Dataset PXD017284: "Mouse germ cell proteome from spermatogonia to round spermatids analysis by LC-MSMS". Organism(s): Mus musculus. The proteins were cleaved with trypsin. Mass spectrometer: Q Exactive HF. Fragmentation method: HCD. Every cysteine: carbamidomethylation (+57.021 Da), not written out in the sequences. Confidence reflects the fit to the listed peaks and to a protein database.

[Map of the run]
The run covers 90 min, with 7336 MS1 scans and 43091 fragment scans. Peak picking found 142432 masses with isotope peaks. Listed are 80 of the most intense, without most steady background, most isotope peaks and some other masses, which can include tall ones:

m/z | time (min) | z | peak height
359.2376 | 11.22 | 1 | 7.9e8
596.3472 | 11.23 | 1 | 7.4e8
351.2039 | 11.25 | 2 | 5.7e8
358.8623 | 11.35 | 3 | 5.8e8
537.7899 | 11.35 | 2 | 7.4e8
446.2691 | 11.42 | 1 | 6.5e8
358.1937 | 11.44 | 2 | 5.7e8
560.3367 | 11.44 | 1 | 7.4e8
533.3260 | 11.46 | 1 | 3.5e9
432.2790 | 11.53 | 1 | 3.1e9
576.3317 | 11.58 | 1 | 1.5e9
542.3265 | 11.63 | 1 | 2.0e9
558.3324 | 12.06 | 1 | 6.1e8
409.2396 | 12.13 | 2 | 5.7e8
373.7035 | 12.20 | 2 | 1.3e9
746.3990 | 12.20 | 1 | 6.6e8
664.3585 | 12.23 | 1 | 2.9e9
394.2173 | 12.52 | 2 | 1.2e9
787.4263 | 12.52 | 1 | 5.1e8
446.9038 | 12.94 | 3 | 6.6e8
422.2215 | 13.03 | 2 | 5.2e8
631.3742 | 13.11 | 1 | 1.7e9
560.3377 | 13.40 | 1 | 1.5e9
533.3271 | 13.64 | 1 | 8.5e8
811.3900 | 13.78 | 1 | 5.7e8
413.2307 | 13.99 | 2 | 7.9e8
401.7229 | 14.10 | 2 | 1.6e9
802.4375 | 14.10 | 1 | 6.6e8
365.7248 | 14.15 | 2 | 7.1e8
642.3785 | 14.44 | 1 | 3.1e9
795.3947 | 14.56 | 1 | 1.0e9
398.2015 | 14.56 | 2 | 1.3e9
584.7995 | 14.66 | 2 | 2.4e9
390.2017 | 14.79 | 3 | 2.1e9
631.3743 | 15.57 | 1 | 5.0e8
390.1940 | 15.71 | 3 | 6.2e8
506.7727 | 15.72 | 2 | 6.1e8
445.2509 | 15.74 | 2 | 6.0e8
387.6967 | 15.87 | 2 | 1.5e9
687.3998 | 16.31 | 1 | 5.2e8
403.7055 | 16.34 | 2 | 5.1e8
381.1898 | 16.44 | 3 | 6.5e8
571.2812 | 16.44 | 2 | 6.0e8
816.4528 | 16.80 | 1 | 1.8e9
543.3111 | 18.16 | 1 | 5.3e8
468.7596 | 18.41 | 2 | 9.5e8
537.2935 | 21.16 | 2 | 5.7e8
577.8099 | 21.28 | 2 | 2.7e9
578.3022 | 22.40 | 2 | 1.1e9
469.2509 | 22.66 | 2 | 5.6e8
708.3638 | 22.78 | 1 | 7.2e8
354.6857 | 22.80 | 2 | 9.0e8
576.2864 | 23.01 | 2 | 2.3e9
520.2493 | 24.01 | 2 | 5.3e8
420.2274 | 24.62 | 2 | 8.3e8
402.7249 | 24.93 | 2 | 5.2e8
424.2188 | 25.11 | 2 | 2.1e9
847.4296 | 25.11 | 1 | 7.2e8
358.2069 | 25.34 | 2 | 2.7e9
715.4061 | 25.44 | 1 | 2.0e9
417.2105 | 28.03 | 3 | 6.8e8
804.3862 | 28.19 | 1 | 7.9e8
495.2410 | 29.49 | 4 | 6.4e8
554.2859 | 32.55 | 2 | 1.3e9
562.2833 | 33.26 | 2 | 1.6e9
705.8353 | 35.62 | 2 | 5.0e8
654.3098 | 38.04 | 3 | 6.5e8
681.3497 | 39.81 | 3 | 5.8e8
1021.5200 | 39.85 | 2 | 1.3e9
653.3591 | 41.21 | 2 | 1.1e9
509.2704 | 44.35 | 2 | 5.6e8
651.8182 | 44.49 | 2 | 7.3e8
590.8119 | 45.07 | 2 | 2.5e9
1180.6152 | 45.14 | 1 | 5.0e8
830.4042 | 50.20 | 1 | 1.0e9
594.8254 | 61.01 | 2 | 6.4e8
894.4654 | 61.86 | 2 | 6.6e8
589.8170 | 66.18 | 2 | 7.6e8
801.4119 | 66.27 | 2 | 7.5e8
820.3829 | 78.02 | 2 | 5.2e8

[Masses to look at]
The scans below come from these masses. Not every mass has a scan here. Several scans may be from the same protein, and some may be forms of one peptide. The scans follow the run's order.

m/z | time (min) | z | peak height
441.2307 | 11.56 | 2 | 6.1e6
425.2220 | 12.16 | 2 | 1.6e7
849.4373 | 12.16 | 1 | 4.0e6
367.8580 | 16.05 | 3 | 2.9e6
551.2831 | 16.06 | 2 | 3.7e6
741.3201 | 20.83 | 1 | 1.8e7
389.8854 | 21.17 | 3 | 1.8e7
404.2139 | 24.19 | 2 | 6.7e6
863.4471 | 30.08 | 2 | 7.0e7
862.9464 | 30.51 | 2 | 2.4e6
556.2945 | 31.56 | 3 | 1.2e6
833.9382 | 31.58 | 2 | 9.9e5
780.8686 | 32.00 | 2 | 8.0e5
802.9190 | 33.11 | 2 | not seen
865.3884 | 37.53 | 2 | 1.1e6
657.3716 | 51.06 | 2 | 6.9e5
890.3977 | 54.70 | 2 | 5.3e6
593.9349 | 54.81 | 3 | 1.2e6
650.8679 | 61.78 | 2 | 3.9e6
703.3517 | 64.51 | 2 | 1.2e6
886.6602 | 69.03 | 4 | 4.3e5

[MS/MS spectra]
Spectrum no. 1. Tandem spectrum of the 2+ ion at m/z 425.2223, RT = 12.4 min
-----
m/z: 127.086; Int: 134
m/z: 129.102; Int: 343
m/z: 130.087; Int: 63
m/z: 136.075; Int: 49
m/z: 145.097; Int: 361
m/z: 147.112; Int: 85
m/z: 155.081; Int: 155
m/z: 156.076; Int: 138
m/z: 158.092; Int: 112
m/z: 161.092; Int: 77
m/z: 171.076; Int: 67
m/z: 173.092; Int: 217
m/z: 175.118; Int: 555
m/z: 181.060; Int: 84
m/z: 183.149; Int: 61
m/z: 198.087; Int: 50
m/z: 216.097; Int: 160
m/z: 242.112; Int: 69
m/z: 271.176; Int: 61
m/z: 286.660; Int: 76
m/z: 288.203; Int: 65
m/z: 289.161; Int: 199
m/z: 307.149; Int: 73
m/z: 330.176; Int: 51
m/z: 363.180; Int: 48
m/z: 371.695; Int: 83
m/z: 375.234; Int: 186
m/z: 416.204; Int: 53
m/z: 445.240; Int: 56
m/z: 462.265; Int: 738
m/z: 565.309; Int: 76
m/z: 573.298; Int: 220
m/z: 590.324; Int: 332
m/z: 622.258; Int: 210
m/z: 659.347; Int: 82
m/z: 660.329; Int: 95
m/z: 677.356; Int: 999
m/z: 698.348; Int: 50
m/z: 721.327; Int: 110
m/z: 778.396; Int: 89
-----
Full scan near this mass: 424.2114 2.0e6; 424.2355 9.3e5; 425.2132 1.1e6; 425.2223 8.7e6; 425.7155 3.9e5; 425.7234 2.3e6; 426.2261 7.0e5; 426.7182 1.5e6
Fragment assignments: a2 (145.097), b2-H2O (155.081), y1-NH3 (158.092), b2 (173.092), y1 (175.118), int. SQ-H2O (198.087), int. SQ (216.097), b3-H2O (242.112), y2-NH3 (271.176), y5-H2O^2 (286.660), y2 (288.203), y6-H2O^2 (330.176), y3 (375.234), y4-NH3 (445.240), y4 (462.265), y5-NH3 (573.298), y5 (590.324), y6-H2O (659.347), y6-NH3 (660.329), y6 (677.356), y7 (778.396)
Match: ATSQSSIR
Certainty: 0.99

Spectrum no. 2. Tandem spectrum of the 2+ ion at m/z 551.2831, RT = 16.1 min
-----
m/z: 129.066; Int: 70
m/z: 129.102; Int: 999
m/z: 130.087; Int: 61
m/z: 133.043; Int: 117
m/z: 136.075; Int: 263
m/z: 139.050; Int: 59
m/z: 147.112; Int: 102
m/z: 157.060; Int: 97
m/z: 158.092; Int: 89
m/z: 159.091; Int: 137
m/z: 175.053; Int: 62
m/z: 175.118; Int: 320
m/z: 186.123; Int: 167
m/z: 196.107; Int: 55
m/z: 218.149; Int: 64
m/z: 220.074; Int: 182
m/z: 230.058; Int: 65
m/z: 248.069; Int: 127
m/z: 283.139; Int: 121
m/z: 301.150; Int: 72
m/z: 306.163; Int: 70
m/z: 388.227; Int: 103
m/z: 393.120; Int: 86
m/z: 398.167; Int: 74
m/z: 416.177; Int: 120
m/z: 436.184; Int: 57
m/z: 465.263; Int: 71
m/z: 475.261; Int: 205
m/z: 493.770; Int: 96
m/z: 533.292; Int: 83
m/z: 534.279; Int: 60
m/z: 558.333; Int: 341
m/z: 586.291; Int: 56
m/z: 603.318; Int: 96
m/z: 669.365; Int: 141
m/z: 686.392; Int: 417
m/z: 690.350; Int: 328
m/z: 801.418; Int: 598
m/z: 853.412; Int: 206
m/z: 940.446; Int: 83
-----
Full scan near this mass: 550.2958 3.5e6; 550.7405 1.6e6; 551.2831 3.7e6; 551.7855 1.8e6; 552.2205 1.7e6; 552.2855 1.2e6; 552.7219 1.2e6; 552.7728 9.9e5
Fragment assignments: y1-NH3 (158.092), y1 (175.118), b3-H2O (283.139), b3 (301.150), y3 (388.227), b4-H2O (398.167), b4 (416.177), y8^2 (465.263), y9^2 (493.770), y5 (558.333), y6-NH3 (669.365), y6 (686.392), y7 (801.418)
Match: DGKDQGINVR
Certainty: 0.99

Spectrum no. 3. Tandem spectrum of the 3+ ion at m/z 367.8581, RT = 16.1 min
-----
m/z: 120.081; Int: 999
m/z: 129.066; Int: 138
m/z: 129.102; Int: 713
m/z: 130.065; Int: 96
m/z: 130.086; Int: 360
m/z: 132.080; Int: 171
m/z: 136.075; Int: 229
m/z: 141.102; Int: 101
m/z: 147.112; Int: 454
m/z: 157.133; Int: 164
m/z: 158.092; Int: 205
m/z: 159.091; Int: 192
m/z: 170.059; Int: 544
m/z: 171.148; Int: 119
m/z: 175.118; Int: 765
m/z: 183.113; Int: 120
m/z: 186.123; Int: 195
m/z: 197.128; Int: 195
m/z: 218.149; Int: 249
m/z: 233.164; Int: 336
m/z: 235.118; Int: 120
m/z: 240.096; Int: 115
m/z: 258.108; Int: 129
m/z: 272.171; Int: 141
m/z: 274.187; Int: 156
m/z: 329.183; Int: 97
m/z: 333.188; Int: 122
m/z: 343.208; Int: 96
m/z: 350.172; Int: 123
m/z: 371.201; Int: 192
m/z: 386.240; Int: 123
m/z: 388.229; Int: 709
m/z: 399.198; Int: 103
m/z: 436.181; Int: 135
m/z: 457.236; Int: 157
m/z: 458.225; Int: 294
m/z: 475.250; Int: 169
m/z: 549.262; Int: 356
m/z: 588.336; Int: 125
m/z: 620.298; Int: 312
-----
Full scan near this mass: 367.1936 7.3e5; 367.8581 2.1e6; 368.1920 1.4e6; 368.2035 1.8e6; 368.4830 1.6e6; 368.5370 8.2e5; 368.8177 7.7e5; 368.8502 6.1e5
Fragment assignments: y1-NH3 (158.092), y1 (175.118), y2 (274.187), y3-NH3 (371.201), y3 (388.229)
Match: DGKDQGINVR
Certainty: 0.90

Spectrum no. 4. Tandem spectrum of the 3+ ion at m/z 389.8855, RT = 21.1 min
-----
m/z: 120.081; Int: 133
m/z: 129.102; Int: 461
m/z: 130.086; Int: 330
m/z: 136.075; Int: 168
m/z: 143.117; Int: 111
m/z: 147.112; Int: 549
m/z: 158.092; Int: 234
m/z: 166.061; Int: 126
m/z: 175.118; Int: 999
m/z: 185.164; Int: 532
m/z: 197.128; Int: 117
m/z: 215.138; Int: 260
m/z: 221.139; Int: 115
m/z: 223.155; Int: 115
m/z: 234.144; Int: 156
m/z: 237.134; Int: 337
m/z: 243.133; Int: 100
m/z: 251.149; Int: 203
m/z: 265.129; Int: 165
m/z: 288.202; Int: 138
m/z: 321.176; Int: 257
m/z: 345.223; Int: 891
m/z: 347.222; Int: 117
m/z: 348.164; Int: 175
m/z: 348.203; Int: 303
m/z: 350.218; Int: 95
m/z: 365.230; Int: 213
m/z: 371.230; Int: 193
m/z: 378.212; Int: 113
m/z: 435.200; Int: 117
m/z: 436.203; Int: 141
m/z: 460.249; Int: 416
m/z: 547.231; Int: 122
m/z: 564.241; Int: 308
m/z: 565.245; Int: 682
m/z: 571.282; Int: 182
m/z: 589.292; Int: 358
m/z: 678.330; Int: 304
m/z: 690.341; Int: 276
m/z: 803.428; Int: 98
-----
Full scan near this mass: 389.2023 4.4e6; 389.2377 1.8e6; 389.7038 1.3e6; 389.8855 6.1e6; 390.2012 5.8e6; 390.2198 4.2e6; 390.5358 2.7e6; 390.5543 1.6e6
Fragment assignments: y1-NH3 (158.092), y1 (175.118), y2 (288.202), y3 (345.223), b3-H2O (347.222), b3-NH3 (348.203), int. VHL (350.218), b3 (365.230), y4 (460.249), y5-H2O (571.282), y5 (589.292), y6 (690.341), y7 (803.428)
Match: KVHLTEN(+0.98)GLR
Certainty: 0.99

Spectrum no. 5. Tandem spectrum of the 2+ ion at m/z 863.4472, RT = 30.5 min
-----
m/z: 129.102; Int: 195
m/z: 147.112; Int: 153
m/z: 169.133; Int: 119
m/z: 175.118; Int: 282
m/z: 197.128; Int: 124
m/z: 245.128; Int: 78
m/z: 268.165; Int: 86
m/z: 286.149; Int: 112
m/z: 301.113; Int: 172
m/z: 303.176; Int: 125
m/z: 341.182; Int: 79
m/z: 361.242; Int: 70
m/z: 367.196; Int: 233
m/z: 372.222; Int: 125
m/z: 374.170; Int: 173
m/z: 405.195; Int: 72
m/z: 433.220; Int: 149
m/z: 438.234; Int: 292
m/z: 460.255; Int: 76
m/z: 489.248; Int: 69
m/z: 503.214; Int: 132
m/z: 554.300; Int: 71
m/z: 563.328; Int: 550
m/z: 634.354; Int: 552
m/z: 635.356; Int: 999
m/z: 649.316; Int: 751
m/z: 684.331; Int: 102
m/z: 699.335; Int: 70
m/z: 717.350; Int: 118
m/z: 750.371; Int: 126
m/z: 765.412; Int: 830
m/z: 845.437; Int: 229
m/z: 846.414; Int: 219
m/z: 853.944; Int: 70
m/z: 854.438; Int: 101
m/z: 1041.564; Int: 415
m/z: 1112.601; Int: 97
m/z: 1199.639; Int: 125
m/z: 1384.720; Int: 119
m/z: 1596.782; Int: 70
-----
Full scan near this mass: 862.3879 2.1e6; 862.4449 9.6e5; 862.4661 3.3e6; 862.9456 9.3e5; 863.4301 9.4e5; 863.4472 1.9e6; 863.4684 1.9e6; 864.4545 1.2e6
Fragment assignments: y1 (175.118), int. APV (268.165), y2-NH3 (286.149), int. DGQ (301.113), y2 (303.176), b3 (341.182), y4 (489.248), b7 (684.331), y15^2 (750.371), y8 (845.437), precursor-H2O^2 (853.944), precursor-NH3^2 (854.438), y10 (1041.564), y11 (1112.601), y12 (1199.639), y14 (1384.720), y16 (1596.782)
Match: KPDGQSAPVGLVSGEQR as its M+1 isotope
Certainty: 0.99

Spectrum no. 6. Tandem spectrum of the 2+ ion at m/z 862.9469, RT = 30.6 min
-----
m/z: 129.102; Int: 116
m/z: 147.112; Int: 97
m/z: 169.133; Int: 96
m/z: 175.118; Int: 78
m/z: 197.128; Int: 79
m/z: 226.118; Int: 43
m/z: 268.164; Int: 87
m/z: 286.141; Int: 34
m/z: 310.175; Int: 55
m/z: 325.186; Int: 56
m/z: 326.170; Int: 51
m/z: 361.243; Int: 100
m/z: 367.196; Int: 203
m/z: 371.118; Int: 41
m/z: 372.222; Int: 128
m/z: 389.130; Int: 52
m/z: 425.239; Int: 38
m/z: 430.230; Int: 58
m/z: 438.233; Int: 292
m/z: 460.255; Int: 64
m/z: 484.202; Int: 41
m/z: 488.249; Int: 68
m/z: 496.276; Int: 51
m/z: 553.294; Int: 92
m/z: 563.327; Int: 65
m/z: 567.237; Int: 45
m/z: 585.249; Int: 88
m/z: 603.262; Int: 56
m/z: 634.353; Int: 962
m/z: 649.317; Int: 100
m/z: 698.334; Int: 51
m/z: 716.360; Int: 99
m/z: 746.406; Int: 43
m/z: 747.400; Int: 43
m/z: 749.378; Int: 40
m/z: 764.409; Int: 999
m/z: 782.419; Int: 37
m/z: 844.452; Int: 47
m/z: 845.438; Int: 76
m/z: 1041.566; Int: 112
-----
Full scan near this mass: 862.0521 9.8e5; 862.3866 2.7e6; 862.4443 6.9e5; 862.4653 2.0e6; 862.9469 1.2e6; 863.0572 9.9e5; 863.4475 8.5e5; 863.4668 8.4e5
Fragment assignments: y1 (175.118), y8 (845.438), y10 (1041.566)
Match: KPDGQSAPVGLVSGEQR
Certainty: 0.60

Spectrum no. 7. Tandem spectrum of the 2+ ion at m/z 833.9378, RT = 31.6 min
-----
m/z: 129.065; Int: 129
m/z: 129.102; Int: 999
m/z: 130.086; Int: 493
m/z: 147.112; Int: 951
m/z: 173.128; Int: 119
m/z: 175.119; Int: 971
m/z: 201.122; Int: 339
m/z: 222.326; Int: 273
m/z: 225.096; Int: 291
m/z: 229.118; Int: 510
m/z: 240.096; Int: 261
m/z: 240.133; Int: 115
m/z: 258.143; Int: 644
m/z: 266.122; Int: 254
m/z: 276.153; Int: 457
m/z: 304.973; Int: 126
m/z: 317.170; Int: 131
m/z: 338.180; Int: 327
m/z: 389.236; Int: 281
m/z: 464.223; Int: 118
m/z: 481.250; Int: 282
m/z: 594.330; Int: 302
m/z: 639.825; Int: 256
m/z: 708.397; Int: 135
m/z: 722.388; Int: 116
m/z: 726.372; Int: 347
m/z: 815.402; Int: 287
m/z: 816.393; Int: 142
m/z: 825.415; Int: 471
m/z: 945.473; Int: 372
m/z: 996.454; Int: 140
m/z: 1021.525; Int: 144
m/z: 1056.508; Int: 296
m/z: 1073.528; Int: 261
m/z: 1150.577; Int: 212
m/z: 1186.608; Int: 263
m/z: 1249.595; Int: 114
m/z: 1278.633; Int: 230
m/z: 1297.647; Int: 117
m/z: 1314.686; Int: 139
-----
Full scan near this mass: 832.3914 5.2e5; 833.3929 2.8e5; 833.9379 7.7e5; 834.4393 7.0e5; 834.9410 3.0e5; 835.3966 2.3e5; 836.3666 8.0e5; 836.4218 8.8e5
Fragment assignments: y1-H2O (129.102), y1-NH3 (130.086), y1 (147.112), int. SH (225.096), y2-H2O (258.143), int. HQ (266.122), y2 (276.153), y3 (389.236), b4-NH3 (464.223), b4 (481.250), b5 (594.330), b11^2 (639.825), b6 (722.388), y12^2 (726.372), precursor-NH3^2 (825.415), y8 (945.473), b9 (1021.525), y9-NH3 (1056.508), y9 (1073.528), b10 (1150.577), y10 (1186.608), b11 (1278.633), y11-NH3 (1297.647), y11 (1314.686)
Match: KSHQIQGLEEQIEK
Certainty: 0.99

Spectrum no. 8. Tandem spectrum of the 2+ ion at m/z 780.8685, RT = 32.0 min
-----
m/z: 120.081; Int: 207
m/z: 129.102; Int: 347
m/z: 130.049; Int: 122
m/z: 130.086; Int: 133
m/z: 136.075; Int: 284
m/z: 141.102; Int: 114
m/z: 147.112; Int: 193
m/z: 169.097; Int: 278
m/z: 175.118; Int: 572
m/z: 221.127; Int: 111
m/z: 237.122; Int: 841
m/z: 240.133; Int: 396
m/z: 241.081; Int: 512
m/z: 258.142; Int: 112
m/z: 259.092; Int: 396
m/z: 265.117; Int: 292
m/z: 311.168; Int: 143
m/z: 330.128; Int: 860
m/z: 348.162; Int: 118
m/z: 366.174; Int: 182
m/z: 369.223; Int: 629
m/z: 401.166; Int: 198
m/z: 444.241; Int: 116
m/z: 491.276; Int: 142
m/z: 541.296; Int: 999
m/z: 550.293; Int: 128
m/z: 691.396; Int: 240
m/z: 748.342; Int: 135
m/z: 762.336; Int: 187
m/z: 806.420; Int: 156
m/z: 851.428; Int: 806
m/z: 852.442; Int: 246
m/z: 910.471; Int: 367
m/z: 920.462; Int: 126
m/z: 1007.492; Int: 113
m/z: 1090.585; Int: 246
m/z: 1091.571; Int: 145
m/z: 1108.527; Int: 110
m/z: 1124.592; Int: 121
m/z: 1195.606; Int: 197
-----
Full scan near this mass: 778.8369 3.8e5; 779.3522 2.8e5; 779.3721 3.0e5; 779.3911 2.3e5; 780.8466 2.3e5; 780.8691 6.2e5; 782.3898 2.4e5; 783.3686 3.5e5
Fragment assignments: y1-H2O (129.102), y1-NH3 (130.086), imm Y (136.075), y1 (147.112), a2 (237.122), int. ISG-H2O (240.133), int. ISG (258.142), b2 (265.117), y5 (491.276), y7 (691.396), y8 (806.420), y9 (920.462), y10 (1007.492), y11 (1108.527)
Match: TYTSTSNN(+0.98)SISGSLK
Certainty: 0.98

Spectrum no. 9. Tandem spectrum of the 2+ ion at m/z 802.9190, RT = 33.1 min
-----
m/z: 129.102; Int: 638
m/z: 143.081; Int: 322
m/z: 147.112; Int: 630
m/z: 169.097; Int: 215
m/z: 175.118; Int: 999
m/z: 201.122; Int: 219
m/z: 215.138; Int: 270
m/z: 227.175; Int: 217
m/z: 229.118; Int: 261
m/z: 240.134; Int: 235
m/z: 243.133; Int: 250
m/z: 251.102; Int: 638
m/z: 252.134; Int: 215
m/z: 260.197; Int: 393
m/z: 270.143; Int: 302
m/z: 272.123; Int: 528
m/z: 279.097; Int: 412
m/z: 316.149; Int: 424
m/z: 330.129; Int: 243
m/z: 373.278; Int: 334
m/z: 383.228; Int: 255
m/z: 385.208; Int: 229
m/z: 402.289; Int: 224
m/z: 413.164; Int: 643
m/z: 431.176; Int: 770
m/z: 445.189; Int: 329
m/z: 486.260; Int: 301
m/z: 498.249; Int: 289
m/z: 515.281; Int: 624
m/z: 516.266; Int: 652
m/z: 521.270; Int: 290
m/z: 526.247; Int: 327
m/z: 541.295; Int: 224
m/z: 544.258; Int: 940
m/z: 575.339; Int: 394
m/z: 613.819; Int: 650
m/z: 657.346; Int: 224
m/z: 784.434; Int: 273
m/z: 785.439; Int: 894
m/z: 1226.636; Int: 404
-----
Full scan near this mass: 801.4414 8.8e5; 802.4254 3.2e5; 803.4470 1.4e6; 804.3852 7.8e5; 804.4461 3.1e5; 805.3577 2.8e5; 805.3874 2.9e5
Fragment assignments: y1-H2O (129.102), b2 (143.081), y1 (147.112), b3 (272.123), b4 (385.208), y4 (486.260)
Match: AAEILLEHGANPNQK
Certainty: 0.90

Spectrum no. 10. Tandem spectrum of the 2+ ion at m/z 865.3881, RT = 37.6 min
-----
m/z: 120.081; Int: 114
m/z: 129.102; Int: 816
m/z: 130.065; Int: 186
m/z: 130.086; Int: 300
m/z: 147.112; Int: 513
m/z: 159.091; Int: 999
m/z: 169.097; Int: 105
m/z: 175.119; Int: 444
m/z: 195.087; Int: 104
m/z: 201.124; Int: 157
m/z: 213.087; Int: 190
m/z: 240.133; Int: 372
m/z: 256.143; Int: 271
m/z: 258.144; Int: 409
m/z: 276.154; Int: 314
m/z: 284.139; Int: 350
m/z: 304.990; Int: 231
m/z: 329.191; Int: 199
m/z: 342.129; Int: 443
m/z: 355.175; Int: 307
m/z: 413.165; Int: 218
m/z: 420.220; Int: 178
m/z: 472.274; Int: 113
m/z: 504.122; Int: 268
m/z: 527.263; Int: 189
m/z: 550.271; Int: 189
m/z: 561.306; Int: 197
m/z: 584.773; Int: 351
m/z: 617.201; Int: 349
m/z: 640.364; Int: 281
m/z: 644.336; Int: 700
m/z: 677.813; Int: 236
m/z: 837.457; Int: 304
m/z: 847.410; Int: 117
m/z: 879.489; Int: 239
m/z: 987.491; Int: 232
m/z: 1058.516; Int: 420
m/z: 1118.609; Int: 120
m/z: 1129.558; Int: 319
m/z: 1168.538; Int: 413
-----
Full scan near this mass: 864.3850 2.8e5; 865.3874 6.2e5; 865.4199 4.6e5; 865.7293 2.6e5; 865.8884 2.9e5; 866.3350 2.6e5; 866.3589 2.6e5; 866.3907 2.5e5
Fragment assignments: y1-H2O (129.102), y1-NH3 (130.086), y1 (147.112), imm W (159.091), y3-NH3 (258.144), int. PWA (355.175), y7 (644.336), y10 (987.491), y11 (1058.516), y12 (1129.558)
Match: N(+0.98)SDPWAASQQPASNAGK
Certainty: 0.80

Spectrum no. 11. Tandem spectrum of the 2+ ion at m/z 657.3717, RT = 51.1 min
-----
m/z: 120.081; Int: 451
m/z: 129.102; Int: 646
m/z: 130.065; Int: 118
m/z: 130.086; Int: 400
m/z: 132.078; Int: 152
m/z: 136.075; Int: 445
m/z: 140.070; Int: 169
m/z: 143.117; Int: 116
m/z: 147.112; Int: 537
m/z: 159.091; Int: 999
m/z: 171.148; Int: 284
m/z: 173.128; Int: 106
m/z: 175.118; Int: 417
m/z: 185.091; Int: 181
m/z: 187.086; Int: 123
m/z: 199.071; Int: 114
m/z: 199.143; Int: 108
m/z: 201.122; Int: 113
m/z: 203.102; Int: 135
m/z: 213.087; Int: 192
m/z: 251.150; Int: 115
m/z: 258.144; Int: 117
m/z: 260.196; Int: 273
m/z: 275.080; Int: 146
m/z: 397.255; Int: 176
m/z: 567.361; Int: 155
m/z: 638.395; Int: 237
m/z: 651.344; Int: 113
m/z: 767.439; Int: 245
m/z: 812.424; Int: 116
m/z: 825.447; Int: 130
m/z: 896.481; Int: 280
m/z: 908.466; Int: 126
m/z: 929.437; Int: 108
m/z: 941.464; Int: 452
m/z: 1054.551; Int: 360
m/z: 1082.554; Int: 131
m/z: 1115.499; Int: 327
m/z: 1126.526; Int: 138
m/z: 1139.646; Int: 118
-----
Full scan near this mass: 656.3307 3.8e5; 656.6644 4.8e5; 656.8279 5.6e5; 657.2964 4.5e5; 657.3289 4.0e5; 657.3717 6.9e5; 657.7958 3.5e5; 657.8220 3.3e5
Fragment assignments: y1-H2O (129.102), y1-NH3 (130.086), a2 (143.117), y1 (147.112), a3 (258.144), y2 (260.196), b7 (812.424), b8 (941.464), b9 (1054.551)
Match: AVDRLEQELLK
Certainty: 0.90

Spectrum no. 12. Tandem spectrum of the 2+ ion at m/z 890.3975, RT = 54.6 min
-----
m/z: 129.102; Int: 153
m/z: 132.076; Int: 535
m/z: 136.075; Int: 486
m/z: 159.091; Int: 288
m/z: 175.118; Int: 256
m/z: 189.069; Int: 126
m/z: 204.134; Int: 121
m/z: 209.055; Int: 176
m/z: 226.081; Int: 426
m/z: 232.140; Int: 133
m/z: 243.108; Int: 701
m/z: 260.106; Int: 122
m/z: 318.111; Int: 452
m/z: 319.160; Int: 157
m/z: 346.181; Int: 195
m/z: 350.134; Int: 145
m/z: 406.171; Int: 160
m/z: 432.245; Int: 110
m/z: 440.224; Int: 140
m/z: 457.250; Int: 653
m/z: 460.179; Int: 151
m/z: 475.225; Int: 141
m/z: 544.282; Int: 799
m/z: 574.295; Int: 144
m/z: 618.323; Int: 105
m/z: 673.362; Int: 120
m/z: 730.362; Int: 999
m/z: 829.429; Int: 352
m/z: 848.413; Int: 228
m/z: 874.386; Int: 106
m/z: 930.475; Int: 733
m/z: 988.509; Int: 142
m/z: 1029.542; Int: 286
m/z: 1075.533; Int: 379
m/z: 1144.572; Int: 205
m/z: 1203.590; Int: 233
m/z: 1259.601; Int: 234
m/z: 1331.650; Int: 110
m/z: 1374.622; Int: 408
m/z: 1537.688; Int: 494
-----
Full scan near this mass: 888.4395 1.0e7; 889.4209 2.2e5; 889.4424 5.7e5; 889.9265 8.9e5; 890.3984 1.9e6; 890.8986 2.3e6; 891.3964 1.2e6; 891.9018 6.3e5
Fragment assignments: y1 (175.118), b2 (189.069), b3 (318.111), y3 (346.181), y4 (475.225), y5 (574.295), y6 (673.362), y9 (988.509), y10 (1075.533), y11 (1203.590), y12 (1331.650)
Match: MGEMQQSVSEVVEGNR
Certainty: 0.99

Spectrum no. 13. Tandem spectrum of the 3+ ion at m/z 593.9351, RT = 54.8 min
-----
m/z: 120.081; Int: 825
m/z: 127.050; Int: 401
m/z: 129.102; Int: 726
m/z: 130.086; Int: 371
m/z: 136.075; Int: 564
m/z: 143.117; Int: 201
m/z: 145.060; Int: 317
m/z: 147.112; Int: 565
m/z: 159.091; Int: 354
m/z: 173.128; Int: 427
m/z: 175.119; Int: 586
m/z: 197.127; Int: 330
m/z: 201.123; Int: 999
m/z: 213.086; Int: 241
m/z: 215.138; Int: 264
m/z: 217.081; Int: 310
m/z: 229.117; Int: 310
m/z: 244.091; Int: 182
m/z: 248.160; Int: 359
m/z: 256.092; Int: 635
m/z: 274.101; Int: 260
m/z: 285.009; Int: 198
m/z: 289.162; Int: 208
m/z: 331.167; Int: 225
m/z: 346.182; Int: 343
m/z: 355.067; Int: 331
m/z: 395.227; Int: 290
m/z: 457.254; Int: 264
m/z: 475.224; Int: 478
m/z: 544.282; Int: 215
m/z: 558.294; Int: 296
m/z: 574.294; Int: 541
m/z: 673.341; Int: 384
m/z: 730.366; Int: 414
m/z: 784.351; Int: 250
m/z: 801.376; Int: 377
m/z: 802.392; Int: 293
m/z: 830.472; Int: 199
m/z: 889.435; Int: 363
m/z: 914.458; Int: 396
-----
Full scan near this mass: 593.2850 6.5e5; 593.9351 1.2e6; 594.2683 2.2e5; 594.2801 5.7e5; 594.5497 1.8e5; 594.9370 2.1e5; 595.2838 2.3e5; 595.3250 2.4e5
Same neutral mass as scan 12, in a different charge state and at about the same time. Shared peaks include that scan's y1, y3, y4 and y5.
Fragment assignments: y1 (175.119), y2 (289.162), y3 (346.182), y4 (475.224), y5 (574.294), y7 (802.392), y8 (889.435)
Match: MGEMQQSVSEVVEGNR
Certainty: 0.90

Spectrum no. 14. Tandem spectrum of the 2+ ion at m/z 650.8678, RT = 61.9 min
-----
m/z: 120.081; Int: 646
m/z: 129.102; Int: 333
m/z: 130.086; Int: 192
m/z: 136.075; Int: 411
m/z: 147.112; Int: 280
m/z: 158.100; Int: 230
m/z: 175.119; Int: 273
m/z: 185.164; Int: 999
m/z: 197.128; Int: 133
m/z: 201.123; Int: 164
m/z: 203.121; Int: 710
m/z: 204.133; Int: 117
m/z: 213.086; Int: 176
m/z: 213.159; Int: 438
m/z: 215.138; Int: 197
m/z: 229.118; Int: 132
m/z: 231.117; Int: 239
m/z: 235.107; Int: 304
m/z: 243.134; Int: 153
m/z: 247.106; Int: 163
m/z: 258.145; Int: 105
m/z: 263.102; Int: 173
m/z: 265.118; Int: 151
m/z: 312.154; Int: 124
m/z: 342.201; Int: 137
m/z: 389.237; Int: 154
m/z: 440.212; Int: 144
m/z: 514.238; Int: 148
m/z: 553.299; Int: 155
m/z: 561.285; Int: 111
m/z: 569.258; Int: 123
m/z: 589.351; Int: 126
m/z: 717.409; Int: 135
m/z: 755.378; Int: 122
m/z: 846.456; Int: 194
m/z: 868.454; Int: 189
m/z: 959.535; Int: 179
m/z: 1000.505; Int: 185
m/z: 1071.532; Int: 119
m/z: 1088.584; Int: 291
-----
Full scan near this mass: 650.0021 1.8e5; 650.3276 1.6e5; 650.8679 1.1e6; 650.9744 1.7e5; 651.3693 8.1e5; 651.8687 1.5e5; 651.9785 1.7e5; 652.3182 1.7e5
Fragment assignments: y1-H2O (129.102), y1-NH3 (130.086), y1 (147.112), a2 (185.164), b2 (213.159), y2-H2O (258.145), b3 (342.201), y3 (389.237), y5 (589.351), y6 (717.409), y7 (846.456), y8 (959.535), y9 (1088.584)
Match: LVELEQSILEK
Certainty: 0.99

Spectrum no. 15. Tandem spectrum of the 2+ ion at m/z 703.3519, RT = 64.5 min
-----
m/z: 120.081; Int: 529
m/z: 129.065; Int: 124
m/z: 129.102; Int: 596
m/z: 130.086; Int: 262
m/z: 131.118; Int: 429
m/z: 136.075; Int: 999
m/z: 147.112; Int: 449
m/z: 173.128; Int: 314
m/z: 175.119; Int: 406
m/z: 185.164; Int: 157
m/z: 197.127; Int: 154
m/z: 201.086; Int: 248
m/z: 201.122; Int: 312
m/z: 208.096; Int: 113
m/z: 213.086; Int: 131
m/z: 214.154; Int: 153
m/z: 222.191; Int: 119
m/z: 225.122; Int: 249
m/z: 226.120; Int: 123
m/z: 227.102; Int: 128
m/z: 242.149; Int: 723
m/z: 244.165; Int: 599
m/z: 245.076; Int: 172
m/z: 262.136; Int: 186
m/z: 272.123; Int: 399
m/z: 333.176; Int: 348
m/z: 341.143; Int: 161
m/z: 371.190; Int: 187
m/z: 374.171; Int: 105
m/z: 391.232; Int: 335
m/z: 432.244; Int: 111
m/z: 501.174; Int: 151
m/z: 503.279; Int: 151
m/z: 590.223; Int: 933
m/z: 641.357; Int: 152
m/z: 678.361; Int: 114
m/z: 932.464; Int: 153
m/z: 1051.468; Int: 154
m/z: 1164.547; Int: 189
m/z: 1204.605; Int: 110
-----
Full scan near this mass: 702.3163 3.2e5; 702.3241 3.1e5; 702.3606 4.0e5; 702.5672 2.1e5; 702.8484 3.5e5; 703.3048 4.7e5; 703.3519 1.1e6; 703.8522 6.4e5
Fragment assignments: imm F (120.081), y1-H2O (129.102), y1-NH3 (130.086), y1 (147.112), a2 (214.154), b2-NH3 (225.122), b2 (242.149), y2 (244.165), y3 (391.232), y6 (678.361), y9 (1051.468), y10 (1164.547)
Match: IQIDEEGMVFPK
Certainty: 0.99

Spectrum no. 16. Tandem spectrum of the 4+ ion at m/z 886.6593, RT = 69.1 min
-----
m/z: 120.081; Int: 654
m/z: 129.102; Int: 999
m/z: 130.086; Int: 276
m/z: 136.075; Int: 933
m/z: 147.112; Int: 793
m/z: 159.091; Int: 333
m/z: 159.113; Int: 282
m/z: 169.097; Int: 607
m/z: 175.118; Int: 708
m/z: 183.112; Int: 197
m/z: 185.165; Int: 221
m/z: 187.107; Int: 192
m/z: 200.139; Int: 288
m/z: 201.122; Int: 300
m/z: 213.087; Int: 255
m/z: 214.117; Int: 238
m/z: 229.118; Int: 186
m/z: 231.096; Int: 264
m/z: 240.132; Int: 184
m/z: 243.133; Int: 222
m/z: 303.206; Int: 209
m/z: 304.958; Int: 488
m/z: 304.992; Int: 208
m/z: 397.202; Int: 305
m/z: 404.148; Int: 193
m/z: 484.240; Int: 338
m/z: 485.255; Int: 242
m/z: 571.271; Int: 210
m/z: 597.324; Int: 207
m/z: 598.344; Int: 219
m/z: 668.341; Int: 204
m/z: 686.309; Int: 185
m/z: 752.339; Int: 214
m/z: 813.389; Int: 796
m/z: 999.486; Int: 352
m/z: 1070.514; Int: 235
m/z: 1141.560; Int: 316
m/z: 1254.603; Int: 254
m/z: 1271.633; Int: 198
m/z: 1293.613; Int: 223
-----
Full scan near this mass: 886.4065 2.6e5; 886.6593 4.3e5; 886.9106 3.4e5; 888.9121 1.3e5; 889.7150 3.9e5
Fragment assignments: y1-H2O (129.102), y1-NH3 (130.086), imm Y (136.075), y1 (147.112), y3 (397.202), y4 (484.240), y5 (597.324), b6 (668.341), y7 (813.389), y9 (999.486), b10 (1070.514), y11 (1141.560)
Match: KSDTHVLDSSDGQELESVDQTEAASVSELSSYK as its M+2 isotope
Certainty: 0.85

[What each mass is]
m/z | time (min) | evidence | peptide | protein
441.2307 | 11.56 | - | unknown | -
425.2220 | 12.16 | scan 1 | ATSQSSIR | Tmx1
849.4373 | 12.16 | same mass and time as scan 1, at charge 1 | ATSQSSIR | Tmx1
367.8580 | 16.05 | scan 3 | DGKDQGINVR | Epn2
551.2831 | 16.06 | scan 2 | DGKDQGINVR | Epn2
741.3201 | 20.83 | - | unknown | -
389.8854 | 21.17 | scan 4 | KVHLTEN(+0.98)GLR | Lars1
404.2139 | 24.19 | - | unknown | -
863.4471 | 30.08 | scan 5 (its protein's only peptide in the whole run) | KPDGQSAPVGLVSGEQR as its M+1 isotope | Polr3e (rests on one peptide)
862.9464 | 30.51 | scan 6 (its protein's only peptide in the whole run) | KPDGQSAPVGLVSGEQR (uncertain) | Polr3e, if the peptide is right (rests on one peptide)
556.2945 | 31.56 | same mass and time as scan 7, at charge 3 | KSHQIQGLEEQIEK | Kif20b
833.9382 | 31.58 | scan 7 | KSHQIQGLEEQIEK | Kif20b
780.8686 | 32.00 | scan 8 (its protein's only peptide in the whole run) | TYTSTSNN(+0.98)SISGSLK | Mllt10 (rests on one peptide)
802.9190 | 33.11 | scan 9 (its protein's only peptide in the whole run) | AAEILLEHGANPNQK | Ankrd31 (rests on one peptide)
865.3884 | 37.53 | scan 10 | N(+0.98)SDPWAASQQPASNAGK (uncertain) | Epn2, if the peptide is right
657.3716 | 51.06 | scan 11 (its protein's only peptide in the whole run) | AVDRLEQELLK | Ccdc137 (rests on one peptide)
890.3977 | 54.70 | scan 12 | MGEMQQSVSEVVEGNR | Kif20b
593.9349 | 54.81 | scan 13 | MGEMQQSVSEVVEGNR | Kif20b
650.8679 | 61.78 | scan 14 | LVELEQSILEK | Kif20b
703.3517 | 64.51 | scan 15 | IQIDEEGMVFPK | Cenpp
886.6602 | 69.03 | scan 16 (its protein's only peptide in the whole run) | KSDTHVLDSSDGQELESVDQTEAASVSELSSYK as its M+2 isotope | Ankrd31 (rests on one peptide)

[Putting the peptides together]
- Scans 7, 12, 13 and 14: 3 peptides of Kinesin-like protein KIF20B (Kif20b, Q80WE4). These scans cover residues 816-831, 1026-1039 and 1134-1144 of its 1774 residues.
- Scans 9 and 16: 2 peptides of Ankyrin repeat domain-containing protein 31 (Ankrd31, A0A140LI88). These scans cover residues 774-806 and 1244-1258 of its 1857 residues.